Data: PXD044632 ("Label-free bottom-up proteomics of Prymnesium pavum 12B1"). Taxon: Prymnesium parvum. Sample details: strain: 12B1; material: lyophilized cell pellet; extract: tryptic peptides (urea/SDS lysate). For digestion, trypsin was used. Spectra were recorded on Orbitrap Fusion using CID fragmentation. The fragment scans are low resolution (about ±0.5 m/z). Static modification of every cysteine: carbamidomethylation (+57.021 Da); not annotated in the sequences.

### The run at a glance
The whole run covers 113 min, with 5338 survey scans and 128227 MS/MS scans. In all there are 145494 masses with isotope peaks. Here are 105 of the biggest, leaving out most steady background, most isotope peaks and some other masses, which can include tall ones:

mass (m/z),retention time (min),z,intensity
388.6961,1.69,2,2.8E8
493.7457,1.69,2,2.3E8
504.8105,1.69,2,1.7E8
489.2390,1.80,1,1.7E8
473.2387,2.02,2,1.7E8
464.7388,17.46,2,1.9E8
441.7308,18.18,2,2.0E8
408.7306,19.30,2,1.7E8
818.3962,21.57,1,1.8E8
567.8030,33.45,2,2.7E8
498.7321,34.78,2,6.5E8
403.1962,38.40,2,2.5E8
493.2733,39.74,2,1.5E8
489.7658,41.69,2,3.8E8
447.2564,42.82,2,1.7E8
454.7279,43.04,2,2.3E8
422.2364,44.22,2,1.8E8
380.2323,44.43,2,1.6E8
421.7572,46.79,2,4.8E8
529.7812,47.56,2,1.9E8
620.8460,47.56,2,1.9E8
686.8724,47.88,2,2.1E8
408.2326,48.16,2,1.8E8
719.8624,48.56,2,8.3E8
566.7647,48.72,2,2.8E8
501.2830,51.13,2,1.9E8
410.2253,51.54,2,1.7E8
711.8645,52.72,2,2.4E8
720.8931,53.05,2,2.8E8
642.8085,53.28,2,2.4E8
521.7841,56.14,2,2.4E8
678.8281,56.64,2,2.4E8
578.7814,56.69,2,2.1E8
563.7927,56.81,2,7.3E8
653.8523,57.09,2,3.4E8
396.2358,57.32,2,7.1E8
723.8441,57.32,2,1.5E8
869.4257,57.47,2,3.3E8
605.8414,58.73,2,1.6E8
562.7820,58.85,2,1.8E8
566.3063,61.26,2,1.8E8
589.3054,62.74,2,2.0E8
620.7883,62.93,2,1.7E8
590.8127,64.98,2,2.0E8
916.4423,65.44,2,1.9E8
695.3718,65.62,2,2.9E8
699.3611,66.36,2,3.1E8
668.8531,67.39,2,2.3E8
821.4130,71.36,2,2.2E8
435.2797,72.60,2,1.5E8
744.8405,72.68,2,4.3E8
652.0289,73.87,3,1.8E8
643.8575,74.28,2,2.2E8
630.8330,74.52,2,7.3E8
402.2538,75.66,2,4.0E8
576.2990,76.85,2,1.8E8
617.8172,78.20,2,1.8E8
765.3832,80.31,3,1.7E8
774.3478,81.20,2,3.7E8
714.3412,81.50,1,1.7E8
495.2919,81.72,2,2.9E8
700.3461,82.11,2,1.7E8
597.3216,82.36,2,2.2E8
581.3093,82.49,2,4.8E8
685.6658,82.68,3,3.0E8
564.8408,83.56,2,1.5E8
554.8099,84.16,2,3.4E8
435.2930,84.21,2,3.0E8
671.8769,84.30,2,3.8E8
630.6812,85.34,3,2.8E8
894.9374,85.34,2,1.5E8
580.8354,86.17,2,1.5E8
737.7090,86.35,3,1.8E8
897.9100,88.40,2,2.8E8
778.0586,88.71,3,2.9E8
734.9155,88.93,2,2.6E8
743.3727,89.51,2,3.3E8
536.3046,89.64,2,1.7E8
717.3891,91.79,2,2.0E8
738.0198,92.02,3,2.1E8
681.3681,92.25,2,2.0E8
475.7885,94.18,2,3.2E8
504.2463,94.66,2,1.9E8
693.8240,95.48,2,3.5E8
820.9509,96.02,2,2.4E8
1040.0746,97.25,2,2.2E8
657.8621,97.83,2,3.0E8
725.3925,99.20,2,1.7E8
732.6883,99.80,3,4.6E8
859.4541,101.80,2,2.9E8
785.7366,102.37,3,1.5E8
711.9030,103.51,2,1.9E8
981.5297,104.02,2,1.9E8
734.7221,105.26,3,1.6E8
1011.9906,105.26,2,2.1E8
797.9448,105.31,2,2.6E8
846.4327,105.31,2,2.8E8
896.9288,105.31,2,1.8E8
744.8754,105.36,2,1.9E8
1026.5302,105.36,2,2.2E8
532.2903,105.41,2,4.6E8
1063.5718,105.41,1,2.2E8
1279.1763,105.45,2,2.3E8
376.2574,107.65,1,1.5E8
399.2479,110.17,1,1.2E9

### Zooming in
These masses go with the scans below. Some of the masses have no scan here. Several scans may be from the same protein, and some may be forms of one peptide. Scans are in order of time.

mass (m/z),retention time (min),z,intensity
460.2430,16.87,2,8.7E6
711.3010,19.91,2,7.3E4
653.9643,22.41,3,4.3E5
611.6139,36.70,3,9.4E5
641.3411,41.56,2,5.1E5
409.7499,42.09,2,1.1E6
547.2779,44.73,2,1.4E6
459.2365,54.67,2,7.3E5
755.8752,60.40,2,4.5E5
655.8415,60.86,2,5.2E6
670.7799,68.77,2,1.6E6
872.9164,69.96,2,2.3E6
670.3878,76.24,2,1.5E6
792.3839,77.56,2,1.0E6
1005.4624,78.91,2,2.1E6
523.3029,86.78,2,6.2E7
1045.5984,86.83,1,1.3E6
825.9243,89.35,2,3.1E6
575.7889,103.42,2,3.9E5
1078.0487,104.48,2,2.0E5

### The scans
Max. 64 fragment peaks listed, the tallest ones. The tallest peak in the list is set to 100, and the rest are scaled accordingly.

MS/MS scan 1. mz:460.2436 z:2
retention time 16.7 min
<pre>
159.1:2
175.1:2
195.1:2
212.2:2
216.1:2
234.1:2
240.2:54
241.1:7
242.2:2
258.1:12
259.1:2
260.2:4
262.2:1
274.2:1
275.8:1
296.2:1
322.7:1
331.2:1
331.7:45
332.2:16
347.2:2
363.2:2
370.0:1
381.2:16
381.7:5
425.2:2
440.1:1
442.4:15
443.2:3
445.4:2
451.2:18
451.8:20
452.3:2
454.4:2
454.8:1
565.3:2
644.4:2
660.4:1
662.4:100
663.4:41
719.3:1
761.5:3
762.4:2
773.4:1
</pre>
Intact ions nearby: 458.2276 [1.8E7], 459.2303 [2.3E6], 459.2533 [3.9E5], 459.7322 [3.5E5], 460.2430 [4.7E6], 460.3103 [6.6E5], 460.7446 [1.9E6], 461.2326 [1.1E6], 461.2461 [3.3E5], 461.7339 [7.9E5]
Match: no reliable match

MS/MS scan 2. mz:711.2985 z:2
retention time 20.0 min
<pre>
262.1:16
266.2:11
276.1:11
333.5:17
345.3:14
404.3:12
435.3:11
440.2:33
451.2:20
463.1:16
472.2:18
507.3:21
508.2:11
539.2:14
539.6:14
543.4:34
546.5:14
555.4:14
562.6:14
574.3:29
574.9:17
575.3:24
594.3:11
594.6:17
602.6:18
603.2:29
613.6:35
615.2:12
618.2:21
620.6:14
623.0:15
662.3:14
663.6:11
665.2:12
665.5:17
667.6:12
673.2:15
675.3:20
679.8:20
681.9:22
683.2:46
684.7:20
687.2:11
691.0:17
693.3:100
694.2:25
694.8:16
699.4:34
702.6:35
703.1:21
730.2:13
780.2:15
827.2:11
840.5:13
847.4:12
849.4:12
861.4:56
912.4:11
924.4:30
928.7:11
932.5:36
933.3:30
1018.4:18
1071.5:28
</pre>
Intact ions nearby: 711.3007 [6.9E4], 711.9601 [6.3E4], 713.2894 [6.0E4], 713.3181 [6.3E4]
Match: ESSGEAGEEAAAGEK
Certainty: probable
Source protein: Uncharacterized protein (AB1Y20_017102, A0AB34IBG4)
What each peak is: a3 or y2 (276.1); y4 (404.3); b5-18 (472.2); y13(2+) (603.2); b7 (618.2); y7 (675.3); prec-18(2+) (702.6); y9 (861.4); y10 (932.5); b11 (1018.4); b12-18 (1071.5)

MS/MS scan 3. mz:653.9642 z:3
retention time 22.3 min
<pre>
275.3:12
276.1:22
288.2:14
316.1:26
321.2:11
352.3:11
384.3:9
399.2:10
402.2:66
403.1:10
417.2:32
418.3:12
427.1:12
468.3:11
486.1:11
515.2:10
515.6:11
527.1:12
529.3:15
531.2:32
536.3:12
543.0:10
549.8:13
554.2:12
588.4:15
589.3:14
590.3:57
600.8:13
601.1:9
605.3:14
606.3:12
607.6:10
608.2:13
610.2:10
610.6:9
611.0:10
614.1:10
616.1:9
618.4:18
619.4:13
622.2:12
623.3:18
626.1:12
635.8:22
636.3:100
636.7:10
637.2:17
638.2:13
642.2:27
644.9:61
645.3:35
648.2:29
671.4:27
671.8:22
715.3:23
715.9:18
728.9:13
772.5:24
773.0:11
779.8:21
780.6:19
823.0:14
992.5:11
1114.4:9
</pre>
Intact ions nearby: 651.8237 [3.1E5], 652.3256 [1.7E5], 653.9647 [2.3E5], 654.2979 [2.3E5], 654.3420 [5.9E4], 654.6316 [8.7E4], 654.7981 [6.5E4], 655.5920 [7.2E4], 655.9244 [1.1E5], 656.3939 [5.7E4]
Match: [+42.0106]-SDATSDKRPAEGGDEPSAK
Certainty: secure
Source protein: RanBD1 domain-containing protein (AB1Y20_019229, A0AB34JRR6)
What each peak is: b3 (316.1); y4 (402.2); y4 M+1 (403.1); b4 (417.2); b4 M+1 (418.3); y11(2+) (529.3); y5 (531.2); b10(2+) (536.3); b11(2+) (600.8); y12(2+) (607.6); prec-18(3+) (648.2); y13(2+) (671.4); b14(2+) (715.3); y14(2+) (728.9); y15(2+) (772.5); b15(2+) (779.8); y16(2+) (823.0)

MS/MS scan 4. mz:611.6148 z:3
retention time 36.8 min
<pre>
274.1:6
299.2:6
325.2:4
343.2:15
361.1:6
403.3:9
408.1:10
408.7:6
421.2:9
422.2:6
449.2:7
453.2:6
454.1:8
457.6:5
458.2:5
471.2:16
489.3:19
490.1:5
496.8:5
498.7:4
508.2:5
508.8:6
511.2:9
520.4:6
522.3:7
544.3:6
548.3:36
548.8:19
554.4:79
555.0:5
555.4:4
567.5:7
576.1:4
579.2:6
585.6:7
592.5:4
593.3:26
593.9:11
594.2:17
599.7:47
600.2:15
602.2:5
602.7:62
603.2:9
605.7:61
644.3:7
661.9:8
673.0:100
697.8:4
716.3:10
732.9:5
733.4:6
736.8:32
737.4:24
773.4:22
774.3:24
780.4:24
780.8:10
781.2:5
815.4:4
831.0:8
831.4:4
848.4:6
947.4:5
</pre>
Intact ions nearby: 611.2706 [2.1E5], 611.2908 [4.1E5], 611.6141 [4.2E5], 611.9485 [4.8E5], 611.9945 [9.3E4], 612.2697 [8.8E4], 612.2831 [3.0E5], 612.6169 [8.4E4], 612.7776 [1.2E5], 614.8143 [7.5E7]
Match: GDTSQGDEEVRENIQR
Certainty: secure
Source protein: t-SNARE coiled-coil homology domain-containing protein (AB1Y20_010987, A0AB34IP39)
What each peak is: b3 (274.1); b4-18 (343.2); b4 (361.1); y6(2+) (408.1); b5-18 (471.2); b5 (489.3); b5 M+1 (490.1); y8(2+) (522.3); y14(3+) (554.4); prec-18(3+) (605.7); y11(2+) (673.0); y12(2+) (736.8); y13(2+) (780.4); y6 (815.4); y14(2+) (831.0)

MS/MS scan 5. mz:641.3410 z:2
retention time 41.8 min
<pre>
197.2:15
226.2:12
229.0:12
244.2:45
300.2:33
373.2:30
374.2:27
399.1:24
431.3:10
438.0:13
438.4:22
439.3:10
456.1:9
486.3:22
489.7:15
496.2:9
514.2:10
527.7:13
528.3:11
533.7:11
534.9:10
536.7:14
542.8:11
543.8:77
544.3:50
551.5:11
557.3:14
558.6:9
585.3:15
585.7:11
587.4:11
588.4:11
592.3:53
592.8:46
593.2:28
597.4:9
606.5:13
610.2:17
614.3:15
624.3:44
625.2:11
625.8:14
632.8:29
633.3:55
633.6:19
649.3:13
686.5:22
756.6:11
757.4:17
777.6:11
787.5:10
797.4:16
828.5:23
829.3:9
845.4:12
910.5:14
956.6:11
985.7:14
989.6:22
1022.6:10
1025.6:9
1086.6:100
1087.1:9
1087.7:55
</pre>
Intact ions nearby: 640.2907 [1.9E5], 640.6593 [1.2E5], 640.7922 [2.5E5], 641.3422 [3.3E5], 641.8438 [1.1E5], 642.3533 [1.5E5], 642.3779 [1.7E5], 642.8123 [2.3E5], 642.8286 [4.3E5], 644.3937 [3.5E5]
Match: not identified

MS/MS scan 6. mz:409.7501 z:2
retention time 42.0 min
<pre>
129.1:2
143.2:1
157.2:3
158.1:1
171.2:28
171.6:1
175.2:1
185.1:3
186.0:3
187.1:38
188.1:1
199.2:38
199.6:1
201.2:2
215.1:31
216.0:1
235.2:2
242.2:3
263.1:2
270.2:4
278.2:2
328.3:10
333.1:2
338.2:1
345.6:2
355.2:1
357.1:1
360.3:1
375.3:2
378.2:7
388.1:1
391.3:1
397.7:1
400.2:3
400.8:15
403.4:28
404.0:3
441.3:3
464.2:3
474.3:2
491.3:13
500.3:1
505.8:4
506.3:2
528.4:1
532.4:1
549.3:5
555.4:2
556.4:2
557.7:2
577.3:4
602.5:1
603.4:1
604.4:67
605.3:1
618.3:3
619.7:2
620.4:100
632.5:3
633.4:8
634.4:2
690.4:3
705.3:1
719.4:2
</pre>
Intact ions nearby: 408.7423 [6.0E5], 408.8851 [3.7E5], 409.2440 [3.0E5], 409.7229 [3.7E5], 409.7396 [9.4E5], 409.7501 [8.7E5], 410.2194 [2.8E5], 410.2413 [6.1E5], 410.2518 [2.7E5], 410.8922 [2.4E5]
Match: TLLLSSGK
Certainty: secure
Source protein: Membrane insertase YidC/Oxa/ALB C-terminal domain-containing protein (AB1Y20_016963, A0AB34IDV9)
What each peak is: a2 (187.1); b2 (215.1); b3 (328.3); y4 (378.2); prec-18(2+) (400.8); b4 (441.3); y5 (491.3); y6 (604.4); y6 M+1 (605.3)

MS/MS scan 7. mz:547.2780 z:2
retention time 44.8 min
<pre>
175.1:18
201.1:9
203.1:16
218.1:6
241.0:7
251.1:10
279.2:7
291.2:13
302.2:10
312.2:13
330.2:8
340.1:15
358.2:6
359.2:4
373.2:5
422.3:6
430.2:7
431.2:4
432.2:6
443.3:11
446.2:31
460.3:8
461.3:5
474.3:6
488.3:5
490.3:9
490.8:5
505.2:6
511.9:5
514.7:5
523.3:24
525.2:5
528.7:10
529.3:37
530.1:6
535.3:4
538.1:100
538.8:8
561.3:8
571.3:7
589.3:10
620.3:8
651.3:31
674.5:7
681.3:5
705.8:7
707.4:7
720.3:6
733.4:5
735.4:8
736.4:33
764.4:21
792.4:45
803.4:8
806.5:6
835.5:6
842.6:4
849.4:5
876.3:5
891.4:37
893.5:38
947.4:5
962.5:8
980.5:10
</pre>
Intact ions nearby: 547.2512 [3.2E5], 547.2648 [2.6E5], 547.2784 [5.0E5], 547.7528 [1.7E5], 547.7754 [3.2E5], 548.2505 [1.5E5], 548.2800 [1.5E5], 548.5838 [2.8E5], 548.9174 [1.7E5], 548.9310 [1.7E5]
Match: LSELQTMSGK
Certainty: secure
Source protein: t-SNARE coiled-coil homology domain-containing protein (AB1Y20_010987, A0AB34IP39)
What each peak is: b2 (201.1); y3 (291.2); a3 (302.2); b3-18 (312.2); b3 (330.2); y4 (422.3); b4 (443.3); y9(2+) (490.8); y5-18 (505.2); y5 (523.3); prec-18(2+) (538.1); b5 (571.3); y6 (651.3); y7 (764.4); b7 (803.4); y8 (893.5); b9 (947.4); y9-18 (962.5); y9 (980.5)

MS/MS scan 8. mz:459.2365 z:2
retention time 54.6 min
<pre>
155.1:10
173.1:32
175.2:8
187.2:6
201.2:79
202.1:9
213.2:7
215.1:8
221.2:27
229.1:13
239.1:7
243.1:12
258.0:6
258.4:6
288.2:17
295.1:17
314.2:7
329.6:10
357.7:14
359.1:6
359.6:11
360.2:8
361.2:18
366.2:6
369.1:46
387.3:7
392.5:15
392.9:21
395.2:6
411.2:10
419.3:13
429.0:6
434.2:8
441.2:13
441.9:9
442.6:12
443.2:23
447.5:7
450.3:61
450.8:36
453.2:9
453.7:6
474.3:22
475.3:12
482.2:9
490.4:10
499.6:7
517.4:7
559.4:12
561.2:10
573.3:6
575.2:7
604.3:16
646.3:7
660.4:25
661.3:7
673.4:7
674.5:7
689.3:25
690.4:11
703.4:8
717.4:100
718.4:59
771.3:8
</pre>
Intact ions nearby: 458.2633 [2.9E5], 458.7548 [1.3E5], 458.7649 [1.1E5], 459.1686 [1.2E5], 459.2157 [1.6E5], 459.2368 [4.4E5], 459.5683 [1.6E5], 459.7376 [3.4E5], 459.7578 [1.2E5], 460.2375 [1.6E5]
Match: unknown

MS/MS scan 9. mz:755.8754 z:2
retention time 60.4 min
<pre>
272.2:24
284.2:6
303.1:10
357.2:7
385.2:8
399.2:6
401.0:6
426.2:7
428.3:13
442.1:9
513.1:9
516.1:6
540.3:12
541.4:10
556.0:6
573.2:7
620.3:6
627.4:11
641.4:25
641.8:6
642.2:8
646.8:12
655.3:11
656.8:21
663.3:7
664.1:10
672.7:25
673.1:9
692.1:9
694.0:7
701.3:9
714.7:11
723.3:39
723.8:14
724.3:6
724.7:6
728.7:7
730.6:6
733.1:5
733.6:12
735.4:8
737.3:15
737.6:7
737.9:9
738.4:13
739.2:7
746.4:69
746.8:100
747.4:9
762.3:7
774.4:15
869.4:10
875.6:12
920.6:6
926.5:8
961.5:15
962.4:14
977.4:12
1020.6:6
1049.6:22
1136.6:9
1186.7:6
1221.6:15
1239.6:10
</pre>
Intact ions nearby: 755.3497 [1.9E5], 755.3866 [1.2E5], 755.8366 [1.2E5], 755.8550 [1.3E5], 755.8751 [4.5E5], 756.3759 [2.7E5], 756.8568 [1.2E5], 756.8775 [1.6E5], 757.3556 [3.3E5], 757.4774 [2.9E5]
Match: LSSSSSSTFNAGLPR
Certainty: secure
Source protein: PIPK domain-containing protein (AB1Y20_000885, A0AB34K9N1)
What each peak is: y2 (272.2); b4-18 (357.2); y3 (385.2); y4 (442.1); y5 (513.1); y6 (627.4); b8 (737.3); prec-18(2+) (746.8); y7 (774.4); y8 (875.6); y10 (1049.6); y11 (1136.6); b13-18 (1221.6); b13 (1239.6)

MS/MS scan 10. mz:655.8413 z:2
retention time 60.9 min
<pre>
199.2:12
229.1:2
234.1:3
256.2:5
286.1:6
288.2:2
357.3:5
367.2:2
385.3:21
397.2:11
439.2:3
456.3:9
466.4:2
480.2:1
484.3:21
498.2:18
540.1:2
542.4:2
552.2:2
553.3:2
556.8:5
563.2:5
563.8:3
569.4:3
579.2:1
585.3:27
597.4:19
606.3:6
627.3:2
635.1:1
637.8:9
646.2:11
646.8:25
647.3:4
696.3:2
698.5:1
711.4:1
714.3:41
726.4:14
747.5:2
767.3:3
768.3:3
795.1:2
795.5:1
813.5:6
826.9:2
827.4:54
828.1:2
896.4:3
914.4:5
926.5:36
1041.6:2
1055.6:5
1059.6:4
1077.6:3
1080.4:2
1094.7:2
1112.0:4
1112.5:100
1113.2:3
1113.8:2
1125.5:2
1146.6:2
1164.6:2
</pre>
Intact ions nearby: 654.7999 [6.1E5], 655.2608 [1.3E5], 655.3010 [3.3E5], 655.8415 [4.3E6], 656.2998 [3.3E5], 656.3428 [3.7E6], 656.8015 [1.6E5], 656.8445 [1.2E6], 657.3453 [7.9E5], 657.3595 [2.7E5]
Match: VVGEVLESTYSK
Certainty: secure
Source protein: Enoyl reductase (ER) domain-containing protein (AB1Y20_000093, A0AB34K769)
What each peak is: b2 (199.2); y2 (234.1); b3 (256.2); a4 (357.3); b4 (385.3); y3 (397.2); a5 (456.3); b5 (484.3); y4 (498.2); y10(2+) (556.8); a6 (569.4); y5 (585.3); b6 (597.4); y11(2+) (606.3); prec-18(2+) (646.8); y6-18 (696.3); y6 (714.3); b7 (726.4); b8 (813.5); y7 (827.4); b9 (914.4); y8 (926.5); y9 (1055.6); b10-18 (1059.6); b10 (1077.6); y10 (1112.5); b11-18 (1146.6); b11 (1164.6)

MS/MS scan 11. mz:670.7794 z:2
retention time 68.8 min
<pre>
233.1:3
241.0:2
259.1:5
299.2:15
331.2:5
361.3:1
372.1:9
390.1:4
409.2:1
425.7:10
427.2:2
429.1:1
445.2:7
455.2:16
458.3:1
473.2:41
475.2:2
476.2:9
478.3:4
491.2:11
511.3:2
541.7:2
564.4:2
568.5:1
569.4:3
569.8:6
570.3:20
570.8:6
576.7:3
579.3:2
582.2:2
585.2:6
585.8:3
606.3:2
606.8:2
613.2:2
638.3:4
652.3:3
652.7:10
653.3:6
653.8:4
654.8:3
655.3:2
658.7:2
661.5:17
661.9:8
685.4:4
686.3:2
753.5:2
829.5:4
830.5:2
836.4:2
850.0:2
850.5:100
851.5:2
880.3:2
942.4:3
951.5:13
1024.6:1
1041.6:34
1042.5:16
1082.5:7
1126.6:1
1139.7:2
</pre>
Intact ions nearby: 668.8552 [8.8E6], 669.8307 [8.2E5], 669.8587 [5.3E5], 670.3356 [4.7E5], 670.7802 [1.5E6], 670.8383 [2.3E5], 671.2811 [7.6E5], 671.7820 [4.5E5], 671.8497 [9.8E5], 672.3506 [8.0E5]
Match: EEMTPDCFGVR
Certainty: secure
Source protein: Enoyl reductase (ER) domain-containing protein (AB1Y20_000093, A0AB34K769)
What each peak is: b2 (259.1); y3 (331.2); b3-18 (372.1); b3 (390.1); y7(2+) (425.7); b4-18 (473.2); y8(2+) (476.2); y4 (478.3); b4 (491.2); y9(2+) (541.7); b5-18 (570.3); y5 (638.3); prec-18(2+) (661.5); b6-18 (685.4); b6-18 M+1 (686.3); y7 (850.5); y7 M+1 (851.5); y8 (951.5); y9 (1082.5)

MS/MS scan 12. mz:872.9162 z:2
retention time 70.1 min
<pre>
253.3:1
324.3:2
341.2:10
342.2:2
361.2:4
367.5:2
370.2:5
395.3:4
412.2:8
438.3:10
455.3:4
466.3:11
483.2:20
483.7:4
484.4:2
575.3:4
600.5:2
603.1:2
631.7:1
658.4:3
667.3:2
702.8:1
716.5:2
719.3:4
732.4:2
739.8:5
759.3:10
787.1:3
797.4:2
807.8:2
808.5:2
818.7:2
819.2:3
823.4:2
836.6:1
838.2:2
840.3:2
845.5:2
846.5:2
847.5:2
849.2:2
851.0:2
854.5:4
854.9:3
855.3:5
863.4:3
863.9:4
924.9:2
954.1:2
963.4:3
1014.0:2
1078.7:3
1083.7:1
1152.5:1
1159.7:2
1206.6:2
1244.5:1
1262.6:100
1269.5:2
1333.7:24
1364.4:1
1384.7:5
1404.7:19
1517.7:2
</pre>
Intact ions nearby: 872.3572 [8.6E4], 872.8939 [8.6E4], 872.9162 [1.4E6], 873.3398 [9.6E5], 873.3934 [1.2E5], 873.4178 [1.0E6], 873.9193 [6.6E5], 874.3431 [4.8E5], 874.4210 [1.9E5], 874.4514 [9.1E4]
Match: NLLAAPSDDEGSTIDAR
Certainty: secure
Source protein: t-SNARE coiled-coil homology domain-containing protein (AB1Y20_010987, A0AB34IP39)
What each peak is: b3 (341.2); y3 (361.2); b4-17 (395.3); b4 (412.2); a5 (455.3); b5-17 (466.3); b5 (483.2); y5 (575.3); y13-18(2+) (658.4); y7 (719.3); y15(2+) (759.3); prec-18(2+) (863.9); y9 (963.4); b12-18 (1152.5); y12 (1262.6); y13 (1333.7); b14 (1384.7); y14 (1404.7)

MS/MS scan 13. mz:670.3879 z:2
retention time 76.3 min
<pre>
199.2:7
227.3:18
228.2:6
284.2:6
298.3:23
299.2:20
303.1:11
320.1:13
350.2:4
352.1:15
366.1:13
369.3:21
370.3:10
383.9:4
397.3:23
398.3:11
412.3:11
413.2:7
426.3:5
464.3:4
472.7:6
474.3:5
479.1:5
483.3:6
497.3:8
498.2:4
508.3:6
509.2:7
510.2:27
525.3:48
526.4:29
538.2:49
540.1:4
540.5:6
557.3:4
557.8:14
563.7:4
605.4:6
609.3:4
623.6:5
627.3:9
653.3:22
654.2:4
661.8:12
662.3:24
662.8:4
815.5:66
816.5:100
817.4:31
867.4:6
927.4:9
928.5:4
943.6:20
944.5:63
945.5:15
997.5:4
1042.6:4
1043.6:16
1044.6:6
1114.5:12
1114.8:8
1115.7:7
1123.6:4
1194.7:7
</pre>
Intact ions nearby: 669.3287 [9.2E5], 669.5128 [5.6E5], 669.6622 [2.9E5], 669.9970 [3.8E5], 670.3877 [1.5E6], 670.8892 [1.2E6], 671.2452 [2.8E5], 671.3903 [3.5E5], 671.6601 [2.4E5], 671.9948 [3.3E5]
Match: ILAVQPLMQQAK
Certainty: secure
Source protein: Membrane insertase YidC/Oxa/ALB C-terminal domain-containing protein (AB1Y20_016963, A0AB34IDV9)
What each peak is: a2 (199.2); b2 (227.3); b3 (298.3); a4 (369.3); b4 (397.3); y4 (474.3); b5-17 (508.3); b5 (525.3); y10(2+) (557.3); y7 (815.5); y8 (943.6); y9 (1042.6)

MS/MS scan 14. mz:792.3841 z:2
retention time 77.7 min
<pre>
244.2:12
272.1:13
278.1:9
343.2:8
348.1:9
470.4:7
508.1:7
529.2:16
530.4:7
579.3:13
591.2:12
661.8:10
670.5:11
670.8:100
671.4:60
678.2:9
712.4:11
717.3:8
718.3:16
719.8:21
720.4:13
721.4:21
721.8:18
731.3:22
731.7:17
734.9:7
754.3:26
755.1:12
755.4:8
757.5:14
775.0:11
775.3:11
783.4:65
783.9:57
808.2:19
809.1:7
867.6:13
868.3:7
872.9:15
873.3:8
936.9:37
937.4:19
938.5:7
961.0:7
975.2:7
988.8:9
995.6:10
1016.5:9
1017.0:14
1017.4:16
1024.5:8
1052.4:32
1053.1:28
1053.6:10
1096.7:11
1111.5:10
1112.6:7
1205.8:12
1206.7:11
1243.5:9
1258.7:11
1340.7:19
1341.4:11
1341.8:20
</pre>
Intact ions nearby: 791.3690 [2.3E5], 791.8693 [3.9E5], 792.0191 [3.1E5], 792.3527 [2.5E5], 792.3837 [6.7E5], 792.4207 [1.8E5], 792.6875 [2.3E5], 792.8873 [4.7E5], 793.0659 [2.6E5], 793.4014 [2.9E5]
Match: AATPFTQLYNEGGSK
Certainty: secure
Source protein: SGNH hydrolase-type esterase domain-containing protein (AB1Y20_022000, A0AB34JF27)
What each peak is: b3 (244.2); y4 (348.1); b5-18 (470.4); y6 (591.2); y12(2+) (670.8); b7 (717.3); y13(2+) (721.4); y7 (754.3); y7 M+1 (755.1); prec-18(2+) (783.4); y8 (867.6); y9 (995.6); y10 (1096.7); y11 (1243.5); y12 (1340.7)

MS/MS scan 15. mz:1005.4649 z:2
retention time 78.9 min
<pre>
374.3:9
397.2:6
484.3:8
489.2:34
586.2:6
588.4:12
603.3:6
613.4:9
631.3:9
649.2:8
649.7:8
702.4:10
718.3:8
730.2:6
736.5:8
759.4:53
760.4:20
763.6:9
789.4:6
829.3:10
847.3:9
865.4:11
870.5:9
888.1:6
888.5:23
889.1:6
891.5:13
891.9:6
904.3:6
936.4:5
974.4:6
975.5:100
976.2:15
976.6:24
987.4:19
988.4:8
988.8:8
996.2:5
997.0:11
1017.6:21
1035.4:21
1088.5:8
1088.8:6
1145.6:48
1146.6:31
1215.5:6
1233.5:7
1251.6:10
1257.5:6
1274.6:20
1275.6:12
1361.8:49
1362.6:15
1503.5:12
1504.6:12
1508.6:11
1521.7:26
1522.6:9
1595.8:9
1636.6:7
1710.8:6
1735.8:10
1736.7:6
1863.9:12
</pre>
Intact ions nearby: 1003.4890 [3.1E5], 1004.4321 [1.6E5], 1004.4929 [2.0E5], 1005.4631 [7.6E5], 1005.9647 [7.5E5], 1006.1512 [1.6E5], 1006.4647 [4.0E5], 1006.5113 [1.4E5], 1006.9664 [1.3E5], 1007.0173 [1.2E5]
Match: EVADSFSEGLSEGNVDVQK
Certainty: secure
Source protein: Sec-independent protein translocase protein TatA (AB1Y20_020192, A0AB34JWW6)
What each peak is: y3 (374.3); b4-18 (397.2); b5-18 (484.3); y4 (489.2); y5 (588.4); b6-18 (631.3); b6 (649.2); y6 (702.4); b7-18 (718.3); b7 (736.5); y7 (759.4); y7 M+1 (760.4); y15-18(2+) (789.4); b8-18 or y16-18(2+) (847.3); b8 (865.4); y8-18 (870.5); y8 (888.5); y17(2+) (891.5); b9-18 (904.3); y9 (975.5); b10-18 (1017.6); b10 (1035.4); y10 (1088.5); y11 (1145.6); y11 M+1 (1146.6); b12-18 (1233.5); b12 (1251.6); y12-17 (1257.5); y12 (1274.6); y12 M+1 (1275.6); y13 (1361.8); y13 M+1 (1362.6); y14 (1508.6); b15 (1521.7); b15 M+1 (1522.6); y15 (1595.8); b16 (1636.6); y16 (1710.8); b17 (1735.8); b17 M+1 (1736.7); b18 or y18-17 (1863.9)

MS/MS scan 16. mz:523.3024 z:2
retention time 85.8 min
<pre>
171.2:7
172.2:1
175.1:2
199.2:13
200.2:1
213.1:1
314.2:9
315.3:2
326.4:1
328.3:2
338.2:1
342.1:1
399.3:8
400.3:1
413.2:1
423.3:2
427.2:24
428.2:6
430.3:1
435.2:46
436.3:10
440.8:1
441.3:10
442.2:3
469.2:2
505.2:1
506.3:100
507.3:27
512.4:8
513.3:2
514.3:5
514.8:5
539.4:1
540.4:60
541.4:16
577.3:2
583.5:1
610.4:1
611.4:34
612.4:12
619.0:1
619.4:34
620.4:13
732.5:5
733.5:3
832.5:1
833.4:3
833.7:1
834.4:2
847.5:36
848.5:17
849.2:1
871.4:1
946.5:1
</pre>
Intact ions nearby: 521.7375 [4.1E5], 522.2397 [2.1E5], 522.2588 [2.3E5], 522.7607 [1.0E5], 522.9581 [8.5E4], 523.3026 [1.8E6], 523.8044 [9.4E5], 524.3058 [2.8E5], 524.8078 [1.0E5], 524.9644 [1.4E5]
Match: PTDLLAFLR
Certainty: secure
Source protein: Rubisco LSMT substrate-binding domain-containing protein (AB1Y20_015002, A0AB34K199)
What each peak is: a2 (171.2); y1 (175.1); b2 (199.2); b3 (314.2); a4 (399.3); b4 (427.2); b4 M+1 (428.2); y3 (435.2); y3 M+1 (436.3); y4 (506.3); y4 M+1 (507.3); a5 (512.4); prec-18(2+) (514.3); b5 (540.4); b5 M+1 (541.4); b6 (611.4); b6 M+1 (612.4); y5 (619.4); y5 M+1 (620.4); y6 (732.5); y6 M+1 (733.5); y7 (847.5); y7 M+1 (848.5)

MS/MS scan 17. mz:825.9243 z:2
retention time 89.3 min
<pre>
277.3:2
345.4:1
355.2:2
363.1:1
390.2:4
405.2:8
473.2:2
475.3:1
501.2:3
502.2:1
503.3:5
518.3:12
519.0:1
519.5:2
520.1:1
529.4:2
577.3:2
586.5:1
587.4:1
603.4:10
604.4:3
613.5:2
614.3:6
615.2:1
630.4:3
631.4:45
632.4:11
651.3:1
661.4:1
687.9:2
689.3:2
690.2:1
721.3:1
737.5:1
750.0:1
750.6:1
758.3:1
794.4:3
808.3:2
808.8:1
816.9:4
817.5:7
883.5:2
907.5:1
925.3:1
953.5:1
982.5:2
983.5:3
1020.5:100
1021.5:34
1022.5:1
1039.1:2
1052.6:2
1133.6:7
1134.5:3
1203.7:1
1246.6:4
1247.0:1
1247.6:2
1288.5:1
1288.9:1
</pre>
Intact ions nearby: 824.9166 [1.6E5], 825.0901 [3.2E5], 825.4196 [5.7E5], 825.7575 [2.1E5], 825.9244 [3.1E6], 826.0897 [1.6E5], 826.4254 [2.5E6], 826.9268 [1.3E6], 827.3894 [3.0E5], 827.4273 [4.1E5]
Match: YLQLLPEGCTISTR
Certainty: secure
Source protein: Uncharacterized protein (AB1Y20_021102, A0AB34JKD0)
What each peak is: b2 (277.3); b3 (405.2); b4-17 (501.2); b4-17 M+1 (502.2); b4 (518.3); a5 (603.4); b5-17 (614.3); b5-17 M+1 (615.2); b5 (631.4); b5 M+1 (632.4); y12(2+) (687.9); y7 (794.4); prec-18(2+) (816.9); y9 (1020.5); y9 M+1 (1021.5); y10 (1133.6); y10 M+1 (1134.5); y11 (1246.6)

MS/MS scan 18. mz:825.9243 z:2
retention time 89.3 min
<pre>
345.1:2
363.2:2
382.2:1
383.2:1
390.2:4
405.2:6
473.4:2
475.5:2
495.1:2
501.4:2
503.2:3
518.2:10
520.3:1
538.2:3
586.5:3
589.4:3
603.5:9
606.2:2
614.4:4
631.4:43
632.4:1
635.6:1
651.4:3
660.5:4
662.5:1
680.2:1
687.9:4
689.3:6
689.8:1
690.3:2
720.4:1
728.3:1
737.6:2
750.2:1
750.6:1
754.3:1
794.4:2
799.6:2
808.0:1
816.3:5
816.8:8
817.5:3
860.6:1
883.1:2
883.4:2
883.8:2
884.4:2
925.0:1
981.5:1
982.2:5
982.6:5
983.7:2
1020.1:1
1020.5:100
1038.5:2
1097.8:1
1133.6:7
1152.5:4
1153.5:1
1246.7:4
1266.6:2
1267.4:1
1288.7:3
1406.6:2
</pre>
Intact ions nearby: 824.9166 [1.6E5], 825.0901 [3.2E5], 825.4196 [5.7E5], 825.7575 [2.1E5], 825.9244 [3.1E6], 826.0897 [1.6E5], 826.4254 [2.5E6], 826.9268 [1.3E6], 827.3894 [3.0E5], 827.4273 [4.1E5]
The same precursor as scan 17 and at about the same time. Shared peaks include scan 17's b3, b4, b5, y9, y10, y11 and y12(2+).
Match: YLQLLPEGCTISTR
Certainty: secure
Source protein: Uncharacterized protein (AB1Y20_021102, A0AB34JKD0)
What each peak is: y3 (363.2); b3 (405.2); b4 (518.2); a5 (603.5); b5-17 (614.4); b5 (631.4); b5 M+1 (632.4); y12(2+) (687.9); y6 (737.6); y9 (1020.5); y10 (1133.6); y11 (1246.7); b11 (1288.7)

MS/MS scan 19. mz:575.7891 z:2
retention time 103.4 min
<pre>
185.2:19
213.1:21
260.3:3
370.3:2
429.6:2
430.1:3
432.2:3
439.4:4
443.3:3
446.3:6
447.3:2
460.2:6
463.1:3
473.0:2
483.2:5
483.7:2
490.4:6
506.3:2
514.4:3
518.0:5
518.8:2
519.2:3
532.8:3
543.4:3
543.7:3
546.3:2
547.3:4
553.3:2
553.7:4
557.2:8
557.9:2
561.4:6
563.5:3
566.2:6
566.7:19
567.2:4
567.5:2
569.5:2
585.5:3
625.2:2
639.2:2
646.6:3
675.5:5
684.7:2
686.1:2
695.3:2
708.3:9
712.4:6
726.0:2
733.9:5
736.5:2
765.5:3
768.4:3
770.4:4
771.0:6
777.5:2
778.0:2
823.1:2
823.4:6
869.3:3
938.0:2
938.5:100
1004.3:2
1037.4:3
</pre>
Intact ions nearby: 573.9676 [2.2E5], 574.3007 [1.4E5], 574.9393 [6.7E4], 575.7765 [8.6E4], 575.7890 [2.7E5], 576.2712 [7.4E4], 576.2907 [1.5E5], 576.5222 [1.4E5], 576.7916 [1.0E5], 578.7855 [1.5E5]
Match: LVDDFDWLK
Certainty: secure
Source protein: C-CAP/cofactor C-like domain-containing protein (AB1Y20_020037, A0AB34JWT3)
What each peak is: a2 (185.2); b2 (213.1); y2 (260.3); b4 (443.3); y3 (446.3); y3 M+1 (447.3); y4-18 (543.4); y4 (561.4); prec-18(2+) (566.7); y5 (708.3); y6 (823.4); y7 (938.5)

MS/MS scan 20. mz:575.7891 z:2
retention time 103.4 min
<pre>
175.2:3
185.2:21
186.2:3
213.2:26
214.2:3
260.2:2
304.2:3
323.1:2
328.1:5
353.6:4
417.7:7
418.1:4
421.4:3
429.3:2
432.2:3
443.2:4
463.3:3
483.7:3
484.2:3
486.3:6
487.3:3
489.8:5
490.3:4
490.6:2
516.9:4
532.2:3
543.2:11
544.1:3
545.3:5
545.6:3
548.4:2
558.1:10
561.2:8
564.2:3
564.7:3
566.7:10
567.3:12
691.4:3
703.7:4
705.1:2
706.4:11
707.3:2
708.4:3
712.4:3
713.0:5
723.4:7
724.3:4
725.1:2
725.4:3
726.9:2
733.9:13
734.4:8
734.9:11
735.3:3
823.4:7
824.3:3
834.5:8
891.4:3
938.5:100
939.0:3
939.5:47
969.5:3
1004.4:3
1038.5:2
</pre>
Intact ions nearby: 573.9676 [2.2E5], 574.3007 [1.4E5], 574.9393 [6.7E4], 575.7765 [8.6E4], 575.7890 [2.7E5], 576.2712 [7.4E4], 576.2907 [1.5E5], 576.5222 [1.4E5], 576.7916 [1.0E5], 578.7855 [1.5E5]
Same precursor as scan 19 and at about the same time. Recurring here: scan 19's b2, b4, y2, y4, y5, y6 and y7.
Match: LVDDFDWLK
Certainty: secure
Source protein: C-CAP/cofactor C-like domain-containing protein (AB1Y20_020037, A0AB34JWT3)
What each peak is: a2 (185.2); b2 (213.2); y2 (260.2); b3 (328.1); y3-17 (429.3); b4 (443.2); y4 (561.2); prec-18(2+) (566.7); y5-17 (691.4); y5 (708.4); y6 (823.4); y6 M+1 (824.3); b7 (891.4); y7 (938.5); b8 (1004.4)

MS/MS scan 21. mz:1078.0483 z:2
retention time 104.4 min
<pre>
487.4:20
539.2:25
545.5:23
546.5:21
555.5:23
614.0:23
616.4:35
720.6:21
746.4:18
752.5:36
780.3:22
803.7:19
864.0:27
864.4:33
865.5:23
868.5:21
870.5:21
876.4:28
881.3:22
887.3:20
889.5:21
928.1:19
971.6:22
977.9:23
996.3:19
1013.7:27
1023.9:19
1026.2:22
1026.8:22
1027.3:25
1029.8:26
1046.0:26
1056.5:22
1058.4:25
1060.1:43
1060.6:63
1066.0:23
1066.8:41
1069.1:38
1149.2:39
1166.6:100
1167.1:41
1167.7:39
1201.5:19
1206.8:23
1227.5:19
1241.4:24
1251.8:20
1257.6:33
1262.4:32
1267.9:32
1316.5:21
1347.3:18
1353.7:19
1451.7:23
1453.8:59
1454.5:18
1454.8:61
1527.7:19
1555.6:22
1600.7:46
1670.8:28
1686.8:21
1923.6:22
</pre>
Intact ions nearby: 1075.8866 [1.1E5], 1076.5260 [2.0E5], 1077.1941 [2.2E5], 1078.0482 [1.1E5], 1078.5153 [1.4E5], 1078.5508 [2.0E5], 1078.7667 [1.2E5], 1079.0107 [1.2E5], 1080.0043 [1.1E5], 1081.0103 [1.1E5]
Match: QLVQSDGCTPGPISVALWAR
Certainty: probable
Source protein: SGNH hydrolase-type esterase domain-containing protein (AB1Y20_022000, A0AB34JF27)
What each peak is: b5-17 (539.2); y4 (545.5); y5 (616.4); b8-18 (870.5); b9-18 (971.6); prec-18(2+) (1069.1); y11 (1166.6); y12 (1267.9); b13 (1353.7); y16 (1686.8)

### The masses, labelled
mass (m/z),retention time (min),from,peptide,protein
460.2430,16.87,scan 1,unknown,-
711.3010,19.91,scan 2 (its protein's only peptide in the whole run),ESSGEAGEEAAAGEK,Uncharacterized protein (A0AB34IBG4) (rests on one peptide)
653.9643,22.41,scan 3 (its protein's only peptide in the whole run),[+42.0106]-SDATSDKRPAEGGDEPSAK,RanBD1 domain-containing protein (A0AB34JRR6) (rests on one peptide)
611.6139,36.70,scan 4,GDTSQGDEEVRENIQR,t-SNARE coiled-coil homology domain-containing protein (A0AB34IP39)
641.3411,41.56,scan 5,unknown,-
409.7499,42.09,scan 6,TLLLSSGK,Membrane insertase YidC/Oxa/ALB C-terminal domain-containing protein (A0AB34IDV9)
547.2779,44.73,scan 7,LSELQTMSGK,t-SNARE coiled-coil homology domain-containing protein (A0AB34IP39)
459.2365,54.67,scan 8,unknown,-
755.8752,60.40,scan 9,LSSSSSSTFNAGLPR,PIPK domain-containing protein (A0AB34K9N1)
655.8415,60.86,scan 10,VVGEVLESTYSK,Enoyl reductase (ER) domain-containing protein (A0AB34K769)
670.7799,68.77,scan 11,EEMTPDCFGVR,Enoyl reductase (ER) domain-containing protein (A0AB34K769)
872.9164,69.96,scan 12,NLLAAPSDDEGSTIDAR,t-SNARE coiled-coil homology domain-containing protein (A0AB34IP39)
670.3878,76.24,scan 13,ILAVQPLMQQAK,Membrane insertase YidC/Oxa/ALB C-terminal domain-containing protein (A0AB34IDV9)
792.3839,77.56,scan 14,AATPFTQLYNEGGSK,SGNH hydrolase-type esterase domain-containing protein (A0AB34JF27)
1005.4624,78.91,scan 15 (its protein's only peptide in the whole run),EVADSFSEGLSEGNVDVQK,Sec-independent protein translocase protein TatA (A0AB34JWW6) (rests on one peptide)
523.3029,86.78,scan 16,PTDLLAFLR,Rubisco LSMT substrate-binding domain-containing protein (A0AB34K199)
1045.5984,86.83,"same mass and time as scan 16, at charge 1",PTDLLAFLR,Rubisco LSMT substrate-binding domain-containing protein (A0AB34K199)
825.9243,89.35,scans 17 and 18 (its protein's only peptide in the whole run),YLQLLPEGCTISTR,Uncharacterized protein (A0AB34JKD0) (rests on one peptide)
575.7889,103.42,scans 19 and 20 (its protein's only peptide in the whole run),LVDDFDWLK,C-CAP/cofactor C-like domain-containing protein (A0AB34JWT3) (rests on one peptide)
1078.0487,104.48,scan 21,QLVQSDGCTPGPISVALWAR,SGNH hydrolase-type esterase domain-containing protein (A0AB34JF27)

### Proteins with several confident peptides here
- Scans 4, 7 and 12: 3 peptides of t-SNARE coiled-coil homology domain-containing protein (AB1Y20_010987, A0AB34IP39). These scans cover residues 38-54, 80-89 and 132-147 of its 318 residues.
- Scans 6 and 13: 2 peptides of Membrane insertase YidC/Oxa/ALB C-terminal domain-containing protein (AB1Y20_016963, A0AB34IDV9). These scans cover residues 123-134 and 326-333 of its 375 residues.
- Scans 10 and 11: 2 peptides of Enoyl reductase (ER) domain-containing protein (AB1Y20_000093, A0AB34K769). These scans cover residues 31-41 and 84-95 of its 347 residues.
- Scans 14 and 21: 2 peptides of SGNH hydrolase-type esterase domain-containing protein (AB1Y20_022000, A0AB34JF27). These scans cover residues 36-55 and 193-207 of its 485 residues.